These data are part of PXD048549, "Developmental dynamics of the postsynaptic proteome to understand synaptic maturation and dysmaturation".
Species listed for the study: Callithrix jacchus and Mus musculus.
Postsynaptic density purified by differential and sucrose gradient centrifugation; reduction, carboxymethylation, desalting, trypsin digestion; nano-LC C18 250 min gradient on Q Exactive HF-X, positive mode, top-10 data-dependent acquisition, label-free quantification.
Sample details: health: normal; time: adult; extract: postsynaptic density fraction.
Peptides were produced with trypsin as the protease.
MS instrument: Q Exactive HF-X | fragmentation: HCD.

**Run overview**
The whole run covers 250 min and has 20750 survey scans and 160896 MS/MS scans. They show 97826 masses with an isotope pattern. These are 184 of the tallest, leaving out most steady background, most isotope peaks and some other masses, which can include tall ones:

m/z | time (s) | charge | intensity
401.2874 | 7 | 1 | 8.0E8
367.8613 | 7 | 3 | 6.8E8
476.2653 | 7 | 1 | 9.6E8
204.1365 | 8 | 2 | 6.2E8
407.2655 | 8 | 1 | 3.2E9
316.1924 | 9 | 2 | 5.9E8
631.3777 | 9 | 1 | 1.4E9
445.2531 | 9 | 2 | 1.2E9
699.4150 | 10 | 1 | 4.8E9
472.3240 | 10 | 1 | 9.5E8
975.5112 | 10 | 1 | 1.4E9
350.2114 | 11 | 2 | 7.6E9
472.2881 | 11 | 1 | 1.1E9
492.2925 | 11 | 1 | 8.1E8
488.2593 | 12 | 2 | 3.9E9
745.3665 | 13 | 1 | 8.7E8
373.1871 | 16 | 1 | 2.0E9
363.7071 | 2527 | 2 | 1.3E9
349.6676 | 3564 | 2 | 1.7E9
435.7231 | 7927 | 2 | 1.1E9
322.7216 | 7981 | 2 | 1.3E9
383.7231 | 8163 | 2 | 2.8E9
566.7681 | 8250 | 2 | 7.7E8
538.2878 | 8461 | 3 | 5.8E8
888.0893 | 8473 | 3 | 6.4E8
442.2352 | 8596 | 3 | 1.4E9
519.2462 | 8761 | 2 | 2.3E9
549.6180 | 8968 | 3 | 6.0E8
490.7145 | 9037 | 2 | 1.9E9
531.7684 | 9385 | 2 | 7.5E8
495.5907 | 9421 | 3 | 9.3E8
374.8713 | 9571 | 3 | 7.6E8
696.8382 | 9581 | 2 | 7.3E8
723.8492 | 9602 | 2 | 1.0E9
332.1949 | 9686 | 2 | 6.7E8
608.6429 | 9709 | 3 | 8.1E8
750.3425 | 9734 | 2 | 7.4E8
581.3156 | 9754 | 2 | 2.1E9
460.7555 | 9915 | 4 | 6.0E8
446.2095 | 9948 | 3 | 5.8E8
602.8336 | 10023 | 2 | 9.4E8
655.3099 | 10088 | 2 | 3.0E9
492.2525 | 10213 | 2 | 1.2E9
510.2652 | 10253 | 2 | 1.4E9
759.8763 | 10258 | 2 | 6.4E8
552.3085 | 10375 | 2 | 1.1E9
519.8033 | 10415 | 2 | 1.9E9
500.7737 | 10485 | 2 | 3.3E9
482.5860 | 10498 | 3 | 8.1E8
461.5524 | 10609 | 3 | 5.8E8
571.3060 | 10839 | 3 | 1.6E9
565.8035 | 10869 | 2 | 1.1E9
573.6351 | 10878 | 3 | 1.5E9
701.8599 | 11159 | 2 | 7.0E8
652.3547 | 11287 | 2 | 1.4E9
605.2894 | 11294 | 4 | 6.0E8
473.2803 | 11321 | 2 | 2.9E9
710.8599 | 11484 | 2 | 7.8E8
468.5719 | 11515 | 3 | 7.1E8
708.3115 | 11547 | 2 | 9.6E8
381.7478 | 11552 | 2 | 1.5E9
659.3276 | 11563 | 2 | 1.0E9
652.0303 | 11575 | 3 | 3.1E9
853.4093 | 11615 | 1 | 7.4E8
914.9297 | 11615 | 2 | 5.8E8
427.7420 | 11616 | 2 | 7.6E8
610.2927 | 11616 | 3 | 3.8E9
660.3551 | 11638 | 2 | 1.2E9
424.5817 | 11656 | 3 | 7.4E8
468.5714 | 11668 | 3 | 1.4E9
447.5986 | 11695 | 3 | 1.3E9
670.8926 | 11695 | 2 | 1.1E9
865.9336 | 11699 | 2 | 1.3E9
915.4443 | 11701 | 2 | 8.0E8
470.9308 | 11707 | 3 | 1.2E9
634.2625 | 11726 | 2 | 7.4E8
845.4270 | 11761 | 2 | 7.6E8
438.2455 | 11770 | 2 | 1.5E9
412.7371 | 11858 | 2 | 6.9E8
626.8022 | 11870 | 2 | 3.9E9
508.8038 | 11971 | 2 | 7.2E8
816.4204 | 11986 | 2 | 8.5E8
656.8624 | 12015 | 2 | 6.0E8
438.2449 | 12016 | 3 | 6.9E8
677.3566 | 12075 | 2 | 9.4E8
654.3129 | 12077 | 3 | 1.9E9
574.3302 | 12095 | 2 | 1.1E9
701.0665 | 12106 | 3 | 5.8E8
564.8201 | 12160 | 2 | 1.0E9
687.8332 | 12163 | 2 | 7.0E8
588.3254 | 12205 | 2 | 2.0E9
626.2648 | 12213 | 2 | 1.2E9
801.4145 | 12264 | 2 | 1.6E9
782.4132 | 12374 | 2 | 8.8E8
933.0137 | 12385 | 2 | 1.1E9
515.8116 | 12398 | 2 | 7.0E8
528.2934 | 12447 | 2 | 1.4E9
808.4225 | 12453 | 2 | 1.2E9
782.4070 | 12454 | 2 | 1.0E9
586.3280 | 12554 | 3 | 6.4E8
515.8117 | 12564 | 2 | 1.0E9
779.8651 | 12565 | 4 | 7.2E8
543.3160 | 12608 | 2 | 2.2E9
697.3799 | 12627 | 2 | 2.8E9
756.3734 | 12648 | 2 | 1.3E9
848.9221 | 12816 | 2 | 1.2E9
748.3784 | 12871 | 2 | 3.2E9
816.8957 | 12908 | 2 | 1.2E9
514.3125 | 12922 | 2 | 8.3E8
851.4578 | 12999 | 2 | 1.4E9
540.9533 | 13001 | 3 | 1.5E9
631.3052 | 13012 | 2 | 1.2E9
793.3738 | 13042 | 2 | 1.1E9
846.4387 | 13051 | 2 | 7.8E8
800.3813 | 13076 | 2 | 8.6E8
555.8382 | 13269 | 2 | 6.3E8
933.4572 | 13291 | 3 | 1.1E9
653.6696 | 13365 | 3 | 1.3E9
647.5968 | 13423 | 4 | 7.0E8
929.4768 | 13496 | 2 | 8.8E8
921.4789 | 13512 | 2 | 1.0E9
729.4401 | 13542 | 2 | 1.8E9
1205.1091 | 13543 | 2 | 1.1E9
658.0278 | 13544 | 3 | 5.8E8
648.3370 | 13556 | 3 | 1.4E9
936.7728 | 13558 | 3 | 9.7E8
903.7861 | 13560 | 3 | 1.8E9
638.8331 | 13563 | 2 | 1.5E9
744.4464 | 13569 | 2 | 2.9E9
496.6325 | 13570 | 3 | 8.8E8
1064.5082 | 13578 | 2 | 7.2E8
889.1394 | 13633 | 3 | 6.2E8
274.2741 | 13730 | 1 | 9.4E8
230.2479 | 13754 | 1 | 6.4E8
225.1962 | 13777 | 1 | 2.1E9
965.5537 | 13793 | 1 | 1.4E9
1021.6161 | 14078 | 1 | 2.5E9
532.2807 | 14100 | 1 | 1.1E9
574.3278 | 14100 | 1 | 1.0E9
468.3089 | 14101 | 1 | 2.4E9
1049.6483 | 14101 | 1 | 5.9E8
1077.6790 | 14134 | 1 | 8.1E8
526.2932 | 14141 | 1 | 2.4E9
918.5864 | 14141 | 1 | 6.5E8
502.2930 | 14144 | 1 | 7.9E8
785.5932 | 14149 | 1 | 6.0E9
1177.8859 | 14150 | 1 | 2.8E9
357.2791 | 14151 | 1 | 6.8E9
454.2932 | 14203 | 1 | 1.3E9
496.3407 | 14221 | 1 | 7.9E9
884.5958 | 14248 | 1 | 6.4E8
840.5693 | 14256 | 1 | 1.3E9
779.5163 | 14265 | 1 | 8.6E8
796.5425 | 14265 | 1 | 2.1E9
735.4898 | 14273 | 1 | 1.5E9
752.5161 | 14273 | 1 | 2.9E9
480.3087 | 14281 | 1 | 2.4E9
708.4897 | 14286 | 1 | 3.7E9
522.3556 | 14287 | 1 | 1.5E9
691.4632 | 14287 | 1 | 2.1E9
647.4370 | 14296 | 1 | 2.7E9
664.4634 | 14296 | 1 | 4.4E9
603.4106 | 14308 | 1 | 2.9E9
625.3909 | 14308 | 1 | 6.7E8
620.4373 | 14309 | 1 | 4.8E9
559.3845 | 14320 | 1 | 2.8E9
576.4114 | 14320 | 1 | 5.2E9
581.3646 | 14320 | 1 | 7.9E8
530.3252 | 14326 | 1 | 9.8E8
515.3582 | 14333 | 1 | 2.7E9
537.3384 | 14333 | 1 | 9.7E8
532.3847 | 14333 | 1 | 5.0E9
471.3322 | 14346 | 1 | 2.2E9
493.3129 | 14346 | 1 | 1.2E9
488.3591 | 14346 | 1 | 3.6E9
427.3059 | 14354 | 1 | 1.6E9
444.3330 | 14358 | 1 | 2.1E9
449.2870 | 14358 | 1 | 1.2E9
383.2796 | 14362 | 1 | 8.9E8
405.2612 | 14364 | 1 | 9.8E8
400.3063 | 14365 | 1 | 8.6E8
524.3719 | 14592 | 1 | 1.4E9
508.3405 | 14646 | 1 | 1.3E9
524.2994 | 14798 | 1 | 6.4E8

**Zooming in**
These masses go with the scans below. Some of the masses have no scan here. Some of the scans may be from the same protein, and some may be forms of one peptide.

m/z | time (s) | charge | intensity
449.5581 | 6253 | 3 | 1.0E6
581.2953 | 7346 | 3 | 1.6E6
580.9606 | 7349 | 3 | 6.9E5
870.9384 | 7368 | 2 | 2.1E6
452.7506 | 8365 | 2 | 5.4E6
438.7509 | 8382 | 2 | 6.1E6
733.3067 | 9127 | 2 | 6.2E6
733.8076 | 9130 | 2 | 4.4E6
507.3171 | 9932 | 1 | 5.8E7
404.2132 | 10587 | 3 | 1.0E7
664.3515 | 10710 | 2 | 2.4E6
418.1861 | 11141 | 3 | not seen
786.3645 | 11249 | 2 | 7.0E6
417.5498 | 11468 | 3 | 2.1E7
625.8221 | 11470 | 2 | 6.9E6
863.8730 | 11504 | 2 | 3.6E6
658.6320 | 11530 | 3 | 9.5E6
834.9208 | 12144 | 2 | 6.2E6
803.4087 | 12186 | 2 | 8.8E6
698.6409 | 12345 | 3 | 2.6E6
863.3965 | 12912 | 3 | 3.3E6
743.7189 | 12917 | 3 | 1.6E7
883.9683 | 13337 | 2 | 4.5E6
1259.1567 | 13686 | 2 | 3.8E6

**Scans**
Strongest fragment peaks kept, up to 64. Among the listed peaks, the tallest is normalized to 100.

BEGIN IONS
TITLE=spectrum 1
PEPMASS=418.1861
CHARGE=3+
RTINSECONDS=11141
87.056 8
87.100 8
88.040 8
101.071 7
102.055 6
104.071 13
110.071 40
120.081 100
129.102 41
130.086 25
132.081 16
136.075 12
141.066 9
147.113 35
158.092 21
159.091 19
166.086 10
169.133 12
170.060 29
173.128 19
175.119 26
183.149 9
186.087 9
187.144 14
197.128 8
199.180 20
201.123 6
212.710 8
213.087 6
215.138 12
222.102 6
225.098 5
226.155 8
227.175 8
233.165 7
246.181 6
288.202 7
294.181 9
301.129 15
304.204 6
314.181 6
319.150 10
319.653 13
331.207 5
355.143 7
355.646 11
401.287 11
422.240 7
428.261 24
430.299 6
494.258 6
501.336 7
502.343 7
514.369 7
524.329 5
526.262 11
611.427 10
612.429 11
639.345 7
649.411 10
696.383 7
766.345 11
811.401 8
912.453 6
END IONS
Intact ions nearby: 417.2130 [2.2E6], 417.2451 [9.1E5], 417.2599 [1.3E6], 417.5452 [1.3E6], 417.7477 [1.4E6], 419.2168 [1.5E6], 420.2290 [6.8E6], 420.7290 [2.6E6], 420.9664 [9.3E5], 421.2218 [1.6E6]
Peaks accounted for: 147.113 y1, 246.181 y2, 197.128 y3++, 766.345 y6, 129.102 y1-H2O, 130.086 y1-NH3, 88.040 Imm-D, 110.071 Imm-H, 120.081 Imm-F, 136.075 Imm-Y, 159.091 Imm-W
Candidate sequences:
1. WYHPDC[Carboxymethyl]FVK - 99%
Protein: Poly [ADP-ribose] polymerase (PARP1, A0A5F4W3U5)

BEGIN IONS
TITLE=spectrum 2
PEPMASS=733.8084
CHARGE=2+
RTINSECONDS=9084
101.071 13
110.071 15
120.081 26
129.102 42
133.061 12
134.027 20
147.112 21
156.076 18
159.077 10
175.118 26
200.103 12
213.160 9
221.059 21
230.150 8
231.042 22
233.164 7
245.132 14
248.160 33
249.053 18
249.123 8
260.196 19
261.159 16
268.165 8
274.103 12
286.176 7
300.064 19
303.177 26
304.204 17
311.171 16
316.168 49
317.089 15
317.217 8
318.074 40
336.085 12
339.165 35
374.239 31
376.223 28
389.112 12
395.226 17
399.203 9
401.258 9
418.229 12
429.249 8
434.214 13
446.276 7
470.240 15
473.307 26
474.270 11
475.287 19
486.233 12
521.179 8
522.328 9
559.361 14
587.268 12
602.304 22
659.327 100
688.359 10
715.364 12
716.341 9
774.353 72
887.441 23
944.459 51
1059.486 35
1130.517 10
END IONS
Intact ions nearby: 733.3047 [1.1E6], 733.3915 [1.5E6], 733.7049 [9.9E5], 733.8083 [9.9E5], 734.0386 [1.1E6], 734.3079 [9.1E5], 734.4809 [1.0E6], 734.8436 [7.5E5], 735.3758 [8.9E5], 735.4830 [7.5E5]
Peaks accounted for: 175.118 y1, 303.177 y3, 434.214 y4, 602.304 y6, 659.327 y7, 774.353 y8, 887.441 y9, 944.459 y10, 1059.486 y11, 1130.517 y12, 249.053 b2, 336.085 b3, 231.042 b2-H2O, 318.074 b3-H2O, 389.112 b4-H2O, 134.027 a1, 221.059 a2, 159.077 int. SA, 274.103 int. SAD
Candidate sequences:
1. C[Carboxymethyl]SSADGLDGPAMGAR at M+1 - 99%
Protein: Disks large-associated protein 3 (DLGAP3, U3DMW4)

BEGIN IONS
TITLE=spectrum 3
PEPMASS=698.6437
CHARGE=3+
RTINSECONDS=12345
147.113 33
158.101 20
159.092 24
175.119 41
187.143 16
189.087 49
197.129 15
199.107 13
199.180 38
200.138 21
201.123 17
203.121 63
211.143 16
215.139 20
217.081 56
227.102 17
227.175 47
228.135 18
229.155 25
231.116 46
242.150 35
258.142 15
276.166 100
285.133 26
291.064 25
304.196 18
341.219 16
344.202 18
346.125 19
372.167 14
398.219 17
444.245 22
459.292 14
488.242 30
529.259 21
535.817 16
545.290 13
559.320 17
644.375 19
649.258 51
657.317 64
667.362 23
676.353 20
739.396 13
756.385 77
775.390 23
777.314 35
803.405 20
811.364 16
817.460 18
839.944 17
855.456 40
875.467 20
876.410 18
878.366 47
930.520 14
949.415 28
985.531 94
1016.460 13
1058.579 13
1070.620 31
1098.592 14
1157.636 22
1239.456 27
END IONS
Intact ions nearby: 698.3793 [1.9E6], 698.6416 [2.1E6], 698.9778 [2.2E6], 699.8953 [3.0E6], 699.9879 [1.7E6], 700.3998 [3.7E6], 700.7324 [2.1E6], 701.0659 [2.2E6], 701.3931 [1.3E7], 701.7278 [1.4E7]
Peaks accounted for: 175.119 y1, 276.166 y2, 488.242 y4, 649.258 y5, 777.314 y6, 878.366 y7, 949.415 y8, 1239.456 y10, 285.133 b2, 398.219 b3, 529.259 b4, 657.317 b5, 756.385 b6, 855.456 b7, 1016.460 b8
Candidate sequences:
1. HFIMQVVC[Carboxymethyl]EATQC[Carboxymethyl]PDTR - 99%
Protein: Importin subunit beta-1 (KPNB1, F7IN96)

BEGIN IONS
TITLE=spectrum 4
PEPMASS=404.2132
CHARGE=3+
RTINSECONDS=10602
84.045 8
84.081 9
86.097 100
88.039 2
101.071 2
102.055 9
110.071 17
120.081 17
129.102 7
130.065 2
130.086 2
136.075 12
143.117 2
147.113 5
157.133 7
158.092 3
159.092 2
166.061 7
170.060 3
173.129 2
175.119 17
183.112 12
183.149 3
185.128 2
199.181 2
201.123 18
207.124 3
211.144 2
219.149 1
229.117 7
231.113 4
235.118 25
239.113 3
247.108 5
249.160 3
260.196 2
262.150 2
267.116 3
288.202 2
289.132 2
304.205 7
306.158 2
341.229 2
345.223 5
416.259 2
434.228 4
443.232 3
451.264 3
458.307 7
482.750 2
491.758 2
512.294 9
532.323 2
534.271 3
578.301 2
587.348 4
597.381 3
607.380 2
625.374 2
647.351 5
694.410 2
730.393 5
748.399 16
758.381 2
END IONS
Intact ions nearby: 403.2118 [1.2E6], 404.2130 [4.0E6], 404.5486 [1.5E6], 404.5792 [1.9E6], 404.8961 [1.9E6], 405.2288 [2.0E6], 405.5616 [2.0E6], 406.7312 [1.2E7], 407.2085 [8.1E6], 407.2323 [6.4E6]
Peaks accounted for: 175.119 y1, 306.158 y2, 534.271 y4, 647.351 y5, 748.399 y6, 443.232 y7++, 491.758 y8++, 229.117 b2, 158.092 y1-NH3, 289.132 y2-NH3, 730.393 y6-H2O, 434.228 y7-H2O++, 482.750 y8-H2O++, 201.123 a2, 207.124 int. PH-CO, 231.113 int. VM, 235.118 int. PH, 239.113 int. HT, 84.045 Imm-E-H2O, 86.097 Imm-L/I, 88.039 Imm-D, 102.055 Imm-E, 110.071 Imm-H
Candidate sequences:
1. LDPHTLEVMR - 99%
Protein: Noelin-2 (OLFM2, A0A2R8PDX8)
Likely co-fragmented peptide: RAIGNIELGIR/3 at m/z 404.58, with 288.202 y2, 341.229 b3, 345.223 y3, 458.307 y4, 512.294 b5, 587.348 y5, 625.374 b6

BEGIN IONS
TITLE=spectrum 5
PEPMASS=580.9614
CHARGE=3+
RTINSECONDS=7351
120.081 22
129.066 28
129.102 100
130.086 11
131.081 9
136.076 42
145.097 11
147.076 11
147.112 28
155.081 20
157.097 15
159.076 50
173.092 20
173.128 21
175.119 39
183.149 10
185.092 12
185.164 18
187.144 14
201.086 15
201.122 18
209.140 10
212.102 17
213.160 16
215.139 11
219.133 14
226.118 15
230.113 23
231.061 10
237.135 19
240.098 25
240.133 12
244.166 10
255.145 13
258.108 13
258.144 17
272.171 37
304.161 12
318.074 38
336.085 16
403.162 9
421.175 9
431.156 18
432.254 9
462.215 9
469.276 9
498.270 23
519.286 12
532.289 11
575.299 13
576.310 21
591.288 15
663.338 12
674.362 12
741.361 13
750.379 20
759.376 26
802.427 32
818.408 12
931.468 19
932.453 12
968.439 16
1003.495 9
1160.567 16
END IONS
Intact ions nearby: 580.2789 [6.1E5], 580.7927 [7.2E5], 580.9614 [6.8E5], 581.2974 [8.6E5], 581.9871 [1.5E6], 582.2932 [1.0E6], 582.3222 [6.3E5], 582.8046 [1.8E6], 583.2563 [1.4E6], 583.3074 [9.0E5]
Peaks accounted for: 175.119 y1, 272.171 y2, 498.270 y4, 155.081 b2, 226.118 b3, 591.288 b8, 759.376 b10, 255.145 y2-NH3, 741.361 b10-H2O
Candidate sequences:
1. GPAGPGPGPAPGTGTAPEPR - 90%
Protein: Disks large-associated protein 3 (DLGAP3, U3DMW4)

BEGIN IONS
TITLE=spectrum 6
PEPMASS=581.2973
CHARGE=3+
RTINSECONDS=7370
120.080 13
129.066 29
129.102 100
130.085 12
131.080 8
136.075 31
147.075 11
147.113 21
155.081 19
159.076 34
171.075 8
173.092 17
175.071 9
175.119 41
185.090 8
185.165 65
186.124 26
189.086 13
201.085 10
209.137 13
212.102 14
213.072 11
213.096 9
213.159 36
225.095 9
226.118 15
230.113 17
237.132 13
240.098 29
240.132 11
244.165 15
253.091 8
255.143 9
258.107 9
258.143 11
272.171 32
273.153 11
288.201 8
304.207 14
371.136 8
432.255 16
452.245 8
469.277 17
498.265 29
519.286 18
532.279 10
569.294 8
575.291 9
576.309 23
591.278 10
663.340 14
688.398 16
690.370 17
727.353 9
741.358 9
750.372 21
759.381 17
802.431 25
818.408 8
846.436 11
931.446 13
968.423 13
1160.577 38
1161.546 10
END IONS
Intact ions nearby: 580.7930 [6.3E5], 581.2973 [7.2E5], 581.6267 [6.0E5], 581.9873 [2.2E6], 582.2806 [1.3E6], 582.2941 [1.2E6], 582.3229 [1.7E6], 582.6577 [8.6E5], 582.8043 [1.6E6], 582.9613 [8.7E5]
Peaks accounted for: 175.119 y1, 272.171 y2, 498.265 y4, 569.294 y5, 155.081 b2, 226.118 b3, 591.278 b8, 759.381 b10, 255.143 y2-NH3, 741.358 b10-H2O, 575.291 prec-NH3+++
Candidate sequences:
1. GPAGPGPGPAPGTGTAPEPR at M+1 - 80%
Protein: Disks large-associated protein 3 (DLGAP3, U3DMW4), if the peptide is right

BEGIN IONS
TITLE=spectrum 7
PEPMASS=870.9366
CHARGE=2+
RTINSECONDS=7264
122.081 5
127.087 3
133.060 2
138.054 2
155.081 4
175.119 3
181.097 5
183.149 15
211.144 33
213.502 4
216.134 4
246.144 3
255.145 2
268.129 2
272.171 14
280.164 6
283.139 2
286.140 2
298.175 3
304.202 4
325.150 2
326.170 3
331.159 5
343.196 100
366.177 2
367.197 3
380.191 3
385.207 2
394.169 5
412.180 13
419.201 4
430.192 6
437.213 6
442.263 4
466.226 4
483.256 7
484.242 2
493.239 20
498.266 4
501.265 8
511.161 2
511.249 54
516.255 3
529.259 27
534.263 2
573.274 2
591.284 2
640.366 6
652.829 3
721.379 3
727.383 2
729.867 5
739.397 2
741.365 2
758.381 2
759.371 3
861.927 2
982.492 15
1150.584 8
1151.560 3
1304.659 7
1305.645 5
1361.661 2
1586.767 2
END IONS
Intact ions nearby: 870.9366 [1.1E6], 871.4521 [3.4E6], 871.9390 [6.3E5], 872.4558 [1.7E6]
The same neutral mass as scan 5, at another charge. The peaks in common include that scan's b2, b8, b10, y1, y2 and y4.
Peaks accounted for: 175.119 y1, 272.171 y2, 498.266 y4, 727.383 y7, 982.492 y10, 1150.584 y12, 1304.659 y14, 652.829 y14++, 1361.661 y15, 729.867 y16++, 758.381 y17++, 1586.767 y18, 155.081 b2, 283.139 b4, 380.191 b5, 437.213 b6, 534.263 b7, 591.284 b8, 759.371 b10, 255.145 y2-NH3, 419.201 b6-H2O, 516.255 b7-H2O, 573.274 b8-H2O, 741.365 b10-H2O, 127.087 a2, 861.927 prec-H2O++, 331.159 int. TGTA
Candidate sequences:
1. GPAGPGPGPAPGTGTAPEPR - 99%
Protein: Disks large-associated protein 3 (DLGAP3, U3DMW4)

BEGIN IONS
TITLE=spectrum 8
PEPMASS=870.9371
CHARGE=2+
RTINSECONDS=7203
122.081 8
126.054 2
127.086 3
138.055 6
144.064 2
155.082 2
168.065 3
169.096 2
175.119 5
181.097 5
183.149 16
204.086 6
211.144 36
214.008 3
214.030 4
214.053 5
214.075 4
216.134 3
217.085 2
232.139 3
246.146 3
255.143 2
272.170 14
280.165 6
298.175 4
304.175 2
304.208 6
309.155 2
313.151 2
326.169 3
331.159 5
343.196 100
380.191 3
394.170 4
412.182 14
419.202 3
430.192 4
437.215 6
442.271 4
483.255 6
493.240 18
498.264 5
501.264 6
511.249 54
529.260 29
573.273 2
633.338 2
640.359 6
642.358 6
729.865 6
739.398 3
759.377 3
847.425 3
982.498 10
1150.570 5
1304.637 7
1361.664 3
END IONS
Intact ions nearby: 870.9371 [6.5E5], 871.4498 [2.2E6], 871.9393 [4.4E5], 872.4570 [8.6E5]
The same precursor as scan 7. Shared peaks include scan 7's y1, y2, y4, y10, y12, y14, y15 and y16++.
Peaks accounted for: 175.119 y1, 272.170 y2, 498.264 y4, 982.498 y10, 1150.570 y12, 1304.637 y14, 1361.664 y15, 729.865 y16++, 155.082 b2, 380.191 b5, 437.215 b6, 759.377 b10, 255.143 y2-NH3, 419.202 b6-H2O, 573.273 b8-H2O, 127.086 a2
Candidate sequences:
1. GPAGPGPGPAPGTGTAPEPR - 90%
Protein: Disks large-associated protein 3 (DLGAP3, U3DMW4)

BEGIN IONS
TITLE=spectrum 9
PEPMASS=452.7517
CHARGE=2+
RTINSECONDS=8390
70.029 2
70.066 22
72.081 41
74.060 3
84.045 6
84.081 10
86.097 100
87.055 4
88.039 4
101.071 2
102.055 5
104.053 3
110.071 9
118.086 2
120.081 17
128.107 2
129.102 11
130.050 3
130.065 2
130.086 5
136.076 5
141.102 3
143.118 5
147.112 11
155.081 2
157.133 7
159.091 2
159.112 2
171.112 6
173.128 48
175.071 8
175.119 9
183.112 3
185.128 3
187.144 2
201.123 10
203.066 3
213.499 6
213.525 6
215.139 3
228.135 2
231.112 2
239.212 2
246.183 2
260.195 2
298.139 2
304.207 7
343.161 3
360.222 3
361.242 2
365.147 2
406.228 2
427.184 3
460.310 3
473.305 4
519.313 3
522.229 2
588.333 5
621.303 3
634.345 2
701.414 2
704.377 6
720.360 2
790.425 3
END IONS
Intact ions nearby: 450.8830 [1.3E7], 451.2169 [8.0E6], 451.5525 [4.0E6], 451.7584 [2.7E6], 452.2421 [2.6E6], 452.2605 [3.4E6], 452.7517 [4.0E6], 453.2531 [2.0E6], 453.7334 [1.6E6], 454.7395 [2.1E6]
Peaks accounted for: 147.112 y1, 260.195 y2, 361.242 y3, 460.310 y4, 704.377 y6, 201.123 b2, 129.102 y1-H2O, 130.086 y1-NH3, 183.112 b2-H2O, 427.184 b4-H2O, 173.128 a2, 187.144 int. TL-CO, 215.139 int. TL, 72.081 Imm-V, 74.060 Imm-T, 84.045 Imm-E-H2O, 84.081 Imm-K-NH3, 86.097 Imm-L/I, 88.039 Imm-D, 102.055 Imm-E
Candidate sequences:
1. SIEDVTLK - 70%
Protein: Disks large-associated protein 3 (DLGAP3, U3DMW4), if the peptide is right

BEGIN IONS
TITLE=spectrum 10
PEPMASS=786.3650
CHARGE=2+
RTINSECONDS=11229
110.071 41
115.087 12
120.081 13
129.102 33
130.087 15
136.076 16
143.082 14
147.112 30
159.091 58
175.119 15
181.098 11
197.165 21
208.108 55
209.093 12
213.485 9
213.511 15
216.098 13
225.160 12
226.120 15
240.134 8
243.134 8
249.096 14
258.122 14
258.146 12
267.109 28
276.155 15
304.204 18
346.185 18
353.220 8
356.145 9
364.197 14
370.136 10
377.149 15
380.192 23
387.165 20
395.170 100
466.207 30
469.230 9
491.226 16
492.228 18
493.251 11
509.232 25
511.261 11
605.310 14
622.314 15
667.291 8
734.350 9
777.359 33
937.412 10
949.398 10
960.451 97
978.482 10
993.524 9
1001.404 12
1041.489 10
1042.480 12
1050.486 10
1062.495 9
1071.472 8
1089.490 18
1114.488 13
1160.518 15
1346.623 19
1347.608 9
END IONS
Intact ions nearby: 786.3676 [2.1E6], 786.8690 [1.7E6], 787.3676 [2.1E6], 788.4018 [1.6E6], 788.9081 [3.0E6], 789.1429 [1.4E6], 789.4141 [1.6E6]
Peaks accounted for: 147.112 y1, 276.155 y2, 492.228 y4, 605.310 y5, 734.350 y6, 960.451 y8, 1089.490 y9, 1160.518 y10, 1346.623 y11, 226.120 b2, 129.102 y1-H2O, 130.087 y1-NH3, 258.146 y2-H2O, 1071.472 y9-H2O, 208.108 b2-H2O, 209.093 b2-NH3, 395.170 b3-NH3, 466.207 b4-NH3, 949.398 b8-H2O, 1062.495 b9-H2O, 777.359 prec-H2O++, 243.134 int. EL, 258.122 int. WA, 356.145 int. EPE, 387.165 int. WAE, 469.230 int. PEEL, 159.091 Imm-W
Candidate sequences:
1. QPWAEPEELSEEK - 99%
Protein: Vesicular glutamate transporter 1 (SLC17A7, F7EIW8)

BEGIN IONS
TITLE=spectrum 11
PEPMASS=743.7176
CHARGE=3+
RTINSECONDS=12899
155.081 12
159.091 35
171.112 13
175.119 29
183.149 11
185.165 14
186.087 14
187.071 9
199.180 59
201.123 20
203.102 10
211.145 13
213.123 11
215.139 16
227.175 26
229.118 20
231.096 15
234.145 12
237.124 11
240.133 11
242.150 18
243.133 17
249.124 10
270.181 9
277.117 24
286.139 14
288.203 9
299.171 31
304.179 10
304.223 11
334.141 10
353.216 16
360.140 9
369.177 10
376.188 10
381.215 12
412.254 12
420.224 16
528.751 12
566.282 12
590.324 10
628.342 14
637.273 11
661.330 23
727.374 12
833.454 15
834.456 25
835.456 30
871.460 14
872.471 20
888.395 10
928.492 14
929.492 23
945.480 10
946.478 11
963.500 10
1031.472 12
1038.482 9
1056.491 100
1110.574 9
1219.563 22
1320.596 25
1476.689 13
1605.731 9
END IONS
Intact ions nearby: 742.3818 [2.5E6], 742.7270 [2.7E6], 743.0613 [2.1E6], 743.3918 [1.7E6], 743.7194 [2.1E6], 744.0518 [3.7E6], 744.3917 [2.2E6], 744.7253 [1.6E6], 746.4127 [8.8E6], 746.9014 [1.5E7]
Peaks accounted for: 234.145 y2, 420.224 y3, 590.324 y5, 727.374 y6, 888.395 y7, 1056.491 y9, 528.751 y9++, 1219.563 y10, 1320.596 y11, 1476.689 y13, 1605.731 y14, 227.175 b2, 412.254 b4, 1038.482 y9-H2O, 199.180 a2, 270.181 int. GLV, 286.139 int. VEG, 299.171 int. LQG, 637.273 int. PAC[Carboxymethyl]HGI, 159.091 Imm-W
Candidate sequences:
1. ILQGLVEGVTYPAC[Carboxymethyl]HGIWSK - 99%
Protein: Vesicular glutamate transporter 1 (SLC17A7, F7EIW8) (or a close relative)

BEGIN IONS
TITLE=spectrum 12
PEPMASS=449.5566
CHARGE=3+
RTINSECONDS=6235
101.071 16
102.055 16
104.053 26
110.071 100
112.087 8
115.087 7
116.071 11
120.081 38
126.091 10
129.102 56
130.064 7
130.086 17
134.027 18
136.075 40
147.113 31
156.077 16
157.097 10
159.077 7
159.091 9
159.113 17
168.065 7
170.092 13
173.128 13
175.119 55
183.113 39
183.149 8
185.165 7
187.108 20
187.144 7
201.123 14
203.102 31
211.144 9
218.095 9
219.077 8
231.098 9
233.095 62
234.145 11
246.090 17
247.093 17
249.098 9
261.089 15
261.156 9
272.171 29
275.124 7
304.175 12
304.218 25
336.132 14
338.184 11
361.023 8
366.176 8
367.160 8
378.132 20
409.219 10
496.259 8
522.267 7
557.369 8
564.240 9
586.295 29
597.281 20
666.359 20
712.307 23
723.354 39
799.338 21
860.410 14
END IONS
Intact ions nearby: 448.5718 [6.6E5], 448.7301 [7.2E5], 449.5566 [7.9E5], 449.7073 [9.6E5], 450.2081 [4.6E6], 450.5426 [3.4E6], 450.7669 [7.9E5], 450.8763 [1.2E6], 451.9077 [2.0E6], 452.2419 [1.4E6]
Peaks accounted for: none
Candidate sequences: unassigned

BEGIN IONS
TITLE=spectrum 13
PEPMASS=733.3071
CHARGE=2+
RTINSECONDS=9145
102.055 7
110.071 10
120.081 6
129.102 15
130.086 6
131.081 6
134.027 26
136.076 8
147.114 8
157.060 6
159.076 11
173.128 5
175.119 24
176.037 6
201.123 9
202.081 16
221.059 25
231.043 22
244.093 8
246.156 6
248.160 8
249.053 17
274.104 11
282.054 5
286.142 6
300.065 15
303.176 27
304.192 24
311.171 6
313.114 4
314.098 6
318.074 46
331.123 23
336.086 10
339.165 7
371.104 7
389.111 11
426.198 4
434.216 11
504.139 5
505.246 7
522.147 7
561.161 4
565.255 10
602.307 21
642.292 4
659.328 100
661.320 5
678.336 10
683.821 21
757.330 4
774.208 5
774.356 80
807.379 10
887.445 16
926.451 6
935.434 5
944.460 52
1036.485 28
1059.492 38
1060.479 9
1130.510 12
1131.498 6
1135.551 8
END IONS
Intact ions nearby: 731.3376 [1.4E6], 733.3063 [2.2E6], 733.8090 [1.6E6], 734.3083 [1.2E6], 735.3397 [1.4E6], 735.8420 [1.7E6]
Peaks accounted for: 175.119 y1, 246.156 y2, 303.176 y3, 434.216 y4, 505.246 y5, 602.307 y6, 659.328 y7, 774.356 y8, 887.445 y9, 944.460 y10, 1059.492 y11, 1130.510 y12, 249.053 b2, 336.086 b3, 522.147 b5, 642.292 y7-NH3, 757.330 y8-NH3, 926.451 y10-H2O, 231.043 b2-H2O, 318.074 b3-H2O, 389.111 b4-H2O, 504.139 b5-H2O, 561.161 b6-H2O, 134.027 a1, 221.059 a2, 131.081 int. SA-CO, 159.076 int. SA, 244.093 int. ADG, 274.104 int. SAD, 286.142 int. DGL
Candidate sequences:
1. C[Carboxymethyl]SSADGLDGPAMGAR - 99%
Protein: Disks large-associated protein 3 (DLGAP3, U3DMW4)
Likely co-fragmented peptide: SNEVTQEISDSTR/2 at m/z 733.34, with 202.081 b2, 331.123 b3, 565.255 y5, 678.336 y6, 807.379 y7, 1036.485 y9, 1135.551 y10

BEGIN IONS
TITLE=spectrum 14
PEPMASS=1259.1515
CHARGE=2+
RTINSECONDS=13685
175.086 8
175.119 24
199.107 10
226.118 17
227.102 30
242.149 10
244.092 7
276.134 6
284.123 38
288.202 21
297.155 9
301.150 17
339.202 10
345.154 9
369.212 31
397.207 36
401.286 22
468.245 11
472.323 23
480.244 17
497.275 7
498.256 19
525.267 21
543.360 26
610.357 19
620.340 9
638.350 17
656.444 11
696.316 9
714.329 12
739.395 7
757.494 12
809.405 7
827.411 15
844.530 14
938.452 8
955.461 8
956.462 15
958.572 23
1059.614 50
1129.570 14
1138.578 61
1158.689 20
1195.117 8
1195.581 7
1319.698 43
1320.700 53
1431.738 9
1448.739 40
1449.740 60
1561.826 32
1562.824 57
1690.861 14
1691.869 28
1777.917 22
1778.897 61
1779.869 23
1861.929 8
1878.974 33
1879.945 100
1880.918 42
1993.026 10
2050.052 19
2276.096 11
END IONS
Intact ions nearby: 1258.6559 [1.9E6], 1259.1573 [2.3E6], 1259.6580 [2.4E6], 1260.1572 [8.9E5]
Peaks accounted for: 175.119 y1, 288.202 y2, 401.286 y3, 472.323 y4, 543.360 y5, 656.444 y6, 757.494 y7, 844.530 y8, 958.572 y9, 1059.614 y10, 1158.689 y11, 1319.698 y12, 1448.739 y13, 1561.826 y14, 1690.861 y15, 242.149 b3, 339.202 b4, 468.245 b5, 525.267 b6, 638.350 b7, 739.395 b8, 1861.929 y17-NH3, 1129.570 y21-NH3++, 620.340 b7-H2O, 497.275 a6, 610.357 a7, 284.123 int. PEG, 397.207 int. LPEG, 498.256 int. PEGIT, 1320.700 y12 isotope, 1449.740 y13 isotope, 1562.824 y14 isotope, 1691.869 y15 isotope
Candidate sequences:
1. GALPEGITSELEC[Carboxymethyl]VTNSTLAAIIR at M+1 - 99%
Protein: Wiskott-Aldrich syndrome protein family member (WASF3, F7GRX8)

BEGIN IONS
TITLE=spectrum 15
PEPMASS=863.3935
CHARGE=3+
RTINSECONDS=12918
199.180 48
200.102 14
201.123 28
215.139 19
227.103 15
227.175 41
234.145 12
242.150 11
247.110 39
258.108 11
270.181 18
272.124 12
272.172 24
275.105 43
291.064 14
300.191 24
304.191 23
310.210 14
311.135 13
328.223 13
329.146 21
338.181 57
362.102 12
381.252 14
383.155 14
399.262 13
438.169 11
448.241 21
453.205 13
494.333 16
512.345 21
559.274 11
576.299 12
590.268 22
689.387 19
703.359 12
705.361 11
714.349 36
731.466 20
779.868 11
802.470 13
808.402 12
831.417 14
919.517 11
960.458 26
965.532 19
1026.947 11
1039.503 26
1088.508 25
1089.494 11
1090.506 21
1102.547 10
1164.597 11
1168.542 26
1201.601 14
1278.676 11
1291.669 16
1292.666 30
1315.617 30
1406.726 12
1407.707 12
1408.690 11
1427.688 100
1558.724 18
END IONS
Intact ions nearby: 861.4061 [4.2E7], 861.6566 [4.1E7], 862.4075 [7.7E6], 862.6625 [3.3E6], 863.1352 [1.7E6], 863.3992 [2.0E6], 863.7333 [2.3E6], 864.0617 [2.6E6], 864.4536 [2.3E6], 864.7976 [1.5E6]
Peaks accounted for: 338.181 y2, 453.205 y3, 590.268 y4, 703.359 y5, 831.417 y6, 960.458 y7, 1088.508 y8, 1201.601 y9, 1427.688 y11, 714.349 y11++, 1558.724 y12, 779.868 y12++, 270.181 b3, 272.124 int. EAA, 311.135 int. EAQ-H2O, 329.146 int. EAQ, 362.102 int. C[Carboxymethyl]EA
Candidate sequences:
1. GVLC[Carboxymethyl]EAQEAAMPEIQEQIHDYR - 99%
Protein: Rho guanine nucleotide exchange factor 11 (ARHGEF11, A0A8I3W404)

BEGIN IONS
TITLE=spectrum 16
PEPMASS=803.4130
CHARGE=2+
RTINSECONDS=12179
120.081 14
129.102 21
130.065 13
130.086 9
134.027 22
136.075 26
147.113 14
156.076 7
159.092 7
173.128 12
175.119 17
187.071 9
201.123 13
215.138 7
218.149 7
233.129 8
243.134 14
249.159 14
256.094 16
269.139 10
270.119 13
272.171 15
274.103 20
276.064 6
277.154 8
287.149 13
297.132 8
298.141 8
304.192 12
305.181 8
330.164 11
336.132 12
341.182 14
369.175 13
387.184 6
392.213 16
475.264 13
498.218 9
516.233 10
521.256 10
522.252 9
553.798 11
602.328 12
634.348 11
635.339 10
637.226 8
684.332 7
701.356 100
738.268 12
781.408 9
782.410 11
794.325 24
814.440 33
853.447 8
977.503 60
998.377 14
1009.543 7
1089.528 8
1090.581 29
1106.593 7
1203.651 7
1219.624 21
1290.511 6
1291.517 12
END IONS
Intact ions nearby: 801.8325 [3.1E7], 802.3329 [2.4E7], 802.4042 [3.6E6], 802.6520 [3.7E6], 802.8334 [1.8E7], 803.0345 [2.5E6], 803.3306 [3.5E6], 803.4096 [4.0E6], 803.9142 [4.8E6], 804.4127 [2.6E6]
Peaks accounted for: 175.119 y1, 475.264 y4, 701.356 y6, 814.440 y7, 977.503 y8, 1090.581 y9, 1219.624 y10, 187.071 b2, 274.103 b3, 387.184 b4, 516.233 b5, 684.332 y6-NH3, 256.094 b3-H2O, 369.175 b4-H2O, 498.218 b5-H2O, 173.128 int. SI-CO, 201.123 int. SI, 215.138 int. IE-CO, 243.134 int. IE, 249.159 int. IY-CO, 277.154 int. IY, 298.141 int. PEA, 330.164 int. SIE, 136.075 Imm-Y
Candidate sequences:
1. ADSIEIYIPEAQTR - 99%
Protein: Disks large-associated protein 3 (DLGAP3, U3DMW4) (or a close relative)
Likely co-fragmented peptide: QWC[Carboxymethyl]NC[Carboxymethyl]AFLESSAK/2 at m/z 801.83, with 147.113 y1, 218.149 y2, 305.181 y3, 392.213 y4, 521.256 y5, 781.408 y7

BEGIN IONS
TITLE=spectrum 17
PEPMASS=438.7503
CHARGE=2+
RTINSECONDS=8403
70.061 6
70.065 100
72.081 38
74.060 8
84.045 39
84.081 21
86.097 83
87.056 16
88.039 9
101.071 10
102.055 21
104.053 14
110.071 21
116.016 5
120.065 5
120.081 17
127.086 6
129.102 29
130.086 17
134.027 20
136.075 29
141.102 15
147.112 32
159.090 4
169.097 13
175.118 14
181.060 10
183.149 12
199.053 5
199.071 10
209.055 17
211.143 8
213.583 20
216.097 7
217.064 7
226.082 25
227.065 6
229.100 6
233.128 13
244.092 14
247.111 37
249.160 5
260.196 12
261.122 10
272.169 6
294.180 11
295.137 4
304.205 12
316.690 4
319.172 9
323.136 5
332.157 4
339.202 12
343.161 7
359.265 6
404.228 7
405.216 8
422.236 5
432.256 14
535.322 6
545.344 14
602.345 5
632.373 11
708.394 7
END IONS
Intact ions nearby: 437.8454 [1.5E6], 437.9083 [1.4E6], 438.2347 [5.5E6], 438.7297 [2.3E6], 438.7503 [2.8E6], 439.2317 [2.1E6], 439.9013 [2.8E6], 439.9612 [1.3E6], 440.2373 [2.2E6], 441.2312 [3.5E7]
Peaks accounted for: 175.118 y1, 319.172 y3, 432.256 y4, 545.344 y5, 708.394 y6, 169.097 b2, 332.157 b3, 141.102 a2, 70.065 Imm-P, 86.097 Imm-L/I, 136.075 Imm-Y
Candidate sequences:
1. APYLLGSR - 98%
Protein: Disks large-associated protein 3 (DLGAP3, U3DMW4)

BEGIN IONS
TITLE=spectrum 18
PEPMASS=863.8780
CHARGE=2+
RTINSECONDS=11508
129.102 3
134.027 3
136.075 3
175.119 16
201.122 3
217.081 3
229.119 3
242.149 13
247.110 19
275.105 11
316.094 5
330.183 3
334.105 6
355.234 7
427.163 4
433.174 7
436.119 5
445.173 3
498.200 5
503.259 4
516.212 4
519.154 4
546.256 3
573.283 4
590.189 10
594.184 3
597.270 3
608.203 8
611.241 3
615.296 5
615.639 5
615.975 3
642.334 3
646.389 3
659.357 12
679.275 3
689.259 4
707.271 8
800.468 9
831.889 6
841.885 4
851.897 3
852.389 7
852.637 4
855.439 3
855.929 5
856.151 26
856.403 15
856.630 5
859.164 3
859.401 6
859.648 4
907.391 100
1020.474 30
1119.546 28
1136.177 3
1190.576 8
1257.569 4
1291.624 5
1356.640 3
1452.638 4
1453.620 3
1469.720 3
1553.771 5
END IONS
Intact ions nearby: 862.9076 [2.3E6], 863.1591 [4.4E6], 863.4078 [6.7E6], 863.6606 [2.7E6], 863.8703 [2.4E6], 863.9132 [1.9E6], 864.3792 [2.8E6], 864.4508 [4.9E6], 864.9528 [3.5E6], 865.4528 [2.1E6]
Peaks accounted for: 175.119 y1, 611.241 y5, 907.391 y8, 1020.474 y9, 1119.546 y10, 1190.576 y11, 1291.624 y12, 1452.638 y13, 275.105 b2, 436.119 b3, 608.203 b5, 707.271 b6, 519.154 b4-H2O, 590.189 b5-H2O, 689.259 b6-H2O, 134.027 a1, 247.110 a2, 679.275 a6, 316.094 int. C[Carboxymethyl]TA-H2O, 334.105 int. C[Carboxymethyl]TA, 433.174 int. C[Carboxymethyl]TAV
Candidate sequences:
1. C[Carboxymethyl]IC[Carboxymethyl]TAVIPAQSTC[Carboxymethyl]SR - 99%
Protein: Noelin-2 (OLFM2, A0A2R8PDX8)

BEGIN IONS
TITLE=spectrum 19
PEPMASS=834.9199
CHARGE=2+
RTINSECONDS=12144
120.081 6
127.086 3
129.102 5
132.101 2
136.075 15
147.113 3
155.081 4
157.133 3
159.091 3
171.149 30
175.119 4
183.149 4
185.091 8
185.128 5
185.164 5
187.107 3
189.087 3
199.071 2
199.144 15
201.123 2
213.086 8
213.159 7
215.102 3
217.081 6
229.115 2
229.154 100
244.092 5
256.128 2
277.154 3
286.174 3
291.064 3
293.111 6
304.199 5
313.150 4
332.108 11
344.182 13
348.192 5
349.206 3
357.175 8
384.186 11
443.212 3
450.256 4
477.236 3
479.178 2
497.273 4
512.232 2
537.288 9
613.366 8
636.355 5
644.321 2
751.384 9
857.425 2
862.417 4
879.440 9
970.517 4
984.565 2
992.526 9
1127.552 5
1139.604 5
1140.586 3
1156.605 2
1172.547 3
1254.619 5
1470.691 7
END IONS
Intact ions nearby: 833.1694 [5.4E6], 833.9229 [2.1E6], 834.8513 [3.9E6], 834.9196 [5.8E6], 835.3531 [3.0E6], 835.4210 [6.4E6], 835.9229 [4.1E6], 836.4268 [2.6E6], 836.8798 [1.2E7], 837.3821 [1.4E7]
Peaks accounted for: 147.113 y1, 349.206 y3, 450.256 y4, 537.288 y5, 636.355 y6, 751.384 y7, 879.440 y8, 992.526 y9, 1254.619 y11, 1470.691 y13, 199.144 b2, 286.174 b3, 129.102 y1-H2O, 862.417 y8-NH3, 512.232 b5-H2O, 171.149 a2, 332.108 int. SED, 357.175 int. LQD, 479.178 int. SEDF, 120.081 Imm-F
Candidate sequences:
1. VVSEDFLQDVSTTTK - 99%
Protein: Poly [ADP-ribose] polymerase (PARP1, A0A5F4W3U5)

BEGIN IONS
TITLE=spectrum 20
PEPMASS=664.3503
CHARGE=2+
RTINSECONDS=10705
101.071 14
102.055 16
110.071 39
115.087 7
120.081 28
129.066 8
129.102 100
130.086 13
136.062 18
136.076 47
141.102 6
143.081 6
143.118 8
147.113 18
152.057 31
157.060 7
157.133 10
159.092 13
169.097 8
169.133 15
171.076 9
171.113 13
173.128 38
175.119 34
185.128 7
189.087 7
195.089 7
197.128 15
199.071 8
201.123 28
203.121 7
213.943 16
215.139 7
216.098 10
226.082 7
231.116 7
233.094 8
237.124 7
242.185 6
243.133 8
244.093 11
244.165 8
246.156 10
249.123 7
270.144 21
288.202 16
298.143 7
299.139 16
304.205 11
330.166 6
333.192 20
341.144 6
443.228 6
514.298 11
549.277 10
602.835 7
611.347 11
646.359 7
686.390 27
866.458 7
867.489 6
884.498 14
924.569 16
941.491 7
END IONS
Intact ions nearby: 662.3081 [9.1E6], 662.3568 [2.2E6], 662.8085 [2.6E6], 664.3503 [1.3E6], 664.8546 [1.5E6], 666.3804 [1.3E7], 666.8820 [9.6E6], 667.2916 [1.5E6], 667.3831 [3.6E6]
Peaks accounted for: 147.113 y1, 244.165 y2, 686.390 y6, 201.123 b2, 330.166 b3, 129.102 y1-H2O, 130.086 y1-NH3, 173.128 a2, 102.055 Imm-E, 120.081 Imm-F
Candidate sequences:
1. SLENPTPPFTPK - 99%
Protein: Rho guanine nucleotide exchange factor 11 (ARHGEF11, A0A8I3W404)

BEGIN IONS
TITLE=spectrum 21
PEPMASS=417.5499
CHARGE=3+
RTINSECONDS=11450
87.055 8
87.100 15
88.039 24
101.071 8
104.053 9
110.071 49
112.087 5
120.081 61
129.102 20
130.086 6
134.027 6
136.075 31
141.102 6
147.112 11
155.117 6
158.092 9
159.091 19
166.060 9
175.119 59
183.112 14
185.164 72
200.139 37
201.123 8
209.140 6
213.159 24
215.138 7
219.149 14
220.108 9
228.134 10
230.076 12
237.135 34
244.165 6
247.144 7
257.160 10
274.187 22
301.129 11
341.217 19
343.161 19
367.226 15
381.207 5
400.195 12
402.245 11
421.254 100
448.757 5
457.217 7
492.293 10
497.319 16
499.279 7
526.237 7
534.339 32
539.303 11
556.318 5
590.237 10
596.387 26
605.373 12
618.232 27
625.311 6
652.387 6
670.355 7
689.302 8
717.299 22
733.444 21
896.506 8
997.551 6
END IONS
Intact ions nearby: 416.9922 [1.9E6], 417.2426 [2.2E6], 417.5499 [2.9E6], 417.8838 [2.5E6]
Peaks accounted for: 175.119 y1, 274.187 y2, 421.254 y3, 534.339 y4, 237.135 b2, 400.195 b3, 457.217 b4, 618.232 b5, 717.299 b6, 158.092 y1-NH3, 257.160 y2-NH3, 220.108 b4-H2O++, 209.140 a2, 590.237 a5, 689.302 a6, 219.149 int. FV-CO, 247.144 int. FV, 301.129 int. HY, 110.071 Imm-H, 112.087 Imm-R-NH3, 120.081 Imm-F, 136.075 Imm-Y
Candidate sequences:
1. VHYGC[Carboxymethyl]VIFVR - 99%
Protein: Vesicular glutamate transporter 1 (SLC17A7, F7EIW8) (or a close relative)
Likely co-fragmented peptide: LVINDLTYHVRPPK/4 at m/z 416.99, with 147.112 y1, 213.159 b2, 244.165 y2, 341.217 y3, 497.319 y4, 596.387 y5, 733.444 y6, 896.506 y7, 997.551 y8

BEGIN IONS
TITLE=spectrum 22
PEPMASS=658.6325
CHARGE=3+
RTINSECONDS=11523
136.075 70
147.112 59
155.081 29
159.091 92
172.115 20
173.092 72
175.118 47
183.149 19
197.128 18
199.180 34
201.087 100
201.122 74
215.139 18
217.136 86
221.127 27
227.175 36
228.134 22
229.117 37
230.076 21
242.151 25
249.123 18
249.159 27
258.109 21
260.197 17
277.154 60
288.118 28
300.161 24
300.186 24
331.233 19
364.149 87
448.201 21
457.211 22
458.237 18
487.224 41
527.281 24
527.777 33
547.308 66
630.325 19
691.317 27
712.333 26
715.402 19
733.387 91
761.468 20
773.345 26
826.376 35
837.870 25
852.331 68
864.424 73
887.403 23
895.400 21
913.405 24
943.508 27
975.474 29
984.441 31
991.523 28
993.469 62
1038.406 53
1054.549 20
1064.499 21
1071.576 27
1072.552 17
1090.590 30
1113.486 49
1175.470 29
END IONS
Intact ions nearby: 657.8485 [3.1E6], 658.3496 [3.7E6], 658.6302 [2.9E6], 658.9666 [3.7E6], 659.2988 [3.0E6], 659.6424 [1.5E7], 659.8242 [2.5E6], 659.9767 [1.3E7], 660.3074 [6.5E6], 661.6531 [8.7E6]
Peaks accounted for: 175.118 y1, 691.317 y5, 852.331 y6, 1038.406 y7, 1175.470 y8, 773.345 y11++, 837.870 y12++, 887.403 y13++, 201.087 b2, 173.092 a2, 159.091 Imm-W
Candidate sequences:
1. AEVEKLEHWC[Carboxymethyl]QQMER - 99%
Protein: Disks large-associated protein 3 (DLGAP3, U3DMW4)

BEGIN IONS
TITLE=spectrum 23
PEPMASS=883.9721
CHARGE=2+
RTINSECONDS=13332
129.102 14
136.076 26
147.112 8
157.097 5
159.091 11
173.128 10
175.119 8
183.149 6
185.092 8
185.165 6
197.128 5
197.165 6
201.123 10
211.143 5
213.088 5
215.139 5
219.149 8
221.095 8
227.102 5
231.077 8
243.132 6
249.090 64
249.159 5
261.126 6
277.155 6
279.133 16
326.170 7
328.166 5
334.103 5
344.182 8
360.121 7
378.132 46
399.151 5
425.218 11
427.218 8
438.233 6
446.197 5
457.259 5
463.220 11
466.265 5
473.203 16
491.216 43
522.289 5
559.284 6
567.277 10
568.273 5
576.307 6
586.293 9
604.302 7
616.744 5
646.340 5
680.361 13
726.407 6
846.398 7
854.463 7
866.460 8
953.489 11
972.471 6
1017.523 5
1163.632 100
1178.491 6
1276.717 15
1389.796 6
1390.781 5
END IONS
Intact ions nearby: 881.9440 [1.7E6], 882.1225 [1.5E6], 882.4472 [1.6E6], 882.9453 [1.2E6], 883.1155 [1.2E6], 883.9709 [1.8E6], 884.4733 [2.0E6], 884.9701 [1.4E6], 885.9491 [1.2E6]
Peaks accounted for: 147.112 y1, 438.233 y3, 567.277 y4, 680.361 y5, 866.460 y7, 953.489 y8, 1163.632 y10, 1276.717 y11, 1389.796 y12, 249.090 b2, 378.132 b3, 491.216 b4, 604.302 b5, 129.102 y1-H2O, 425.218 y7-NH3++, 185.092 b2-CH4SO, 231.077 b2-H2O, 360.121 b3-H2O, 427.218 b4-CH4SO, 473.203 b4-H2O, 586.293 b5-H2O, 221.095 a2, 463.220 a4, 576.307 a5, 173.128 int. LS-CO, 183.149 int. LP-CO, 201.123 int. LS, 211.143 int. LP, 215.139 int. EL-CO, 243.132 int. EL, 326.170 int. TEL-H2O, 344.182 int. TEL, 136.076 Imm-Y
Candidate sequences:
1. M[Oxidation]TELLPLSSVLEQYK - 90%
Protein: Noelin-2 (OLFM2, A0A2R8PDX8)

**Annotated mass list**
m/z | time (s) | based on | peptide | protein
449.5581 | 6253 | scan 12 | unknown | -
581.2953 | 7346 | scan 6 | GPAGPGPGPAPGTGTAPEPR at M+1 (uncertain) | DLGAP3, if the peptide is right
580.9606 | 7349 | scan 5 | GPAGPGPGPAPGTGTAPEPR | DLGAP3
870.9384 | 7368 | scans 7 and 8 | GPAGPGPGPAPGTGTAPEPR | DLGAP3
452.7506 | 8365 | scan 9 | SIEDVTLK (uncertain) | DLGAP3, if the peptide is right
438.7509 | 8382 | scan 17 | APYLLGSR | DLGAP3
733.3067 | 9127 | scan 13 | C[Carboxymethyl]SSADGLDGPAMGAR | DLGAP3
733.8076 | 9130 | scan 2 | C[Carboxymethyl]SSADGLDGPAMGAR at M+1 | DLGAP3
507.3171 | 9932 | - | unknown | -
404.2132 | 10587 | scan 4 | LDPHTLEVMR | OLFM2
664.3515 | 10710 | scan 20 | SLENPTPPFTPK | ARHGEF11
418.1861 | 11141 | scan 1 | WYHPDC[Carboxymethyl]FVK | PARP1
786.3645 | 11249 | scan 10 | QPWAEPEELSEEK | SLC17A7
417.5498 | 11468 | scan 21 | VHYGC[Carboxymethyl]VIFVR | SLC17A7 (or a close relative)
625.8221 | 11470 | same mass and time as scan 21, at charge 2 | VHYGC[Carboxymethyl]VIFVR | SLC17A7 (or a close relative)
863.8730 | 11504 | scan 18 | C[Carboxymethyl]IC[Carboxymethyl]TAVIPAQSTC[Carboxymethyl]SR | OLFM2
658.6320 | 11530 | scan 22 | AEVEKLEHWC[Carboxymethyl]QQMER | DLGAP3
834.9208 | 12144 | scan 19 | VVSEDFLQDVSTTTK | PARP1
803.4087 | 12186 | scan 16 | ADSIEIYIPEAQTR | DLGAP3 (or a close relative)
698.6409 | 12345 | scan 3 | HFIMQVVC[Carboxymethyl]EATQC[Carboxymethyl]PDTR | KPNB1
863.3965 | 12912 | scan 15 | GVLC[Carboxymethyl]EAQEAAMPEIQEQIHDYR | ARHGEF11
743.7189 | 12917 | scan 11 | ILQGLVEGVTYPAC[Carboxymethyl]HGIWSK | SLC17A7 (or a close relative)
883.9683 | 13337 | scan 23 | M[Oxidation]TELLPLSSVLEQYK | OLFM2
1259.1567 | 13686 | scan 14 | GALPEGITSELEC[Carboxymethyl]VTNSTLAAIIR at M+1 | WASF3

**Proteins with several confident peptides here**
- Scans 1 and 19: 2 peptides of Poly [ADP-ribose] polymerase (PARP1, A0A5F4W3U5). These scans cover residues 157-165 and 452-466 of its 1040 residues.
- Scans 2, 5, 7, 8, 13, 16, 17 and 22: 5 peptides of Disks large-associated protein 3 (DLGAP3, U3DMW4). These scans cover residues 31-38, 144-163, 579-593, 804-818 and 965-978 of its 979 residues. 1 of the peptides could also come from a close relative. Scans 6 and 9 may belong here too.
- Scans 4, 18 and 23: 3 peptides of Noelin-2 (OLFM2, A0A2R8PDX8). These scans cover residues 44-58, 126-140 and 350-359 of its 454 residues.
- Scans 10, 11 and 21: 3 peptides of Vesicular glutamate transporter 1 (SLC17A7, F7EIW8). These scans cover residues 167-196 and 495-507 of its 560 residues. 2 of the peptides could also come from a close relative.
- Scans 15 and 20: 2 peptides of Rho guanine nucleotide exchange factor 11 (ARHGEF11, A0A8I3W404). These scans cover residues 481-502 and 745-756 of its 1660 residues.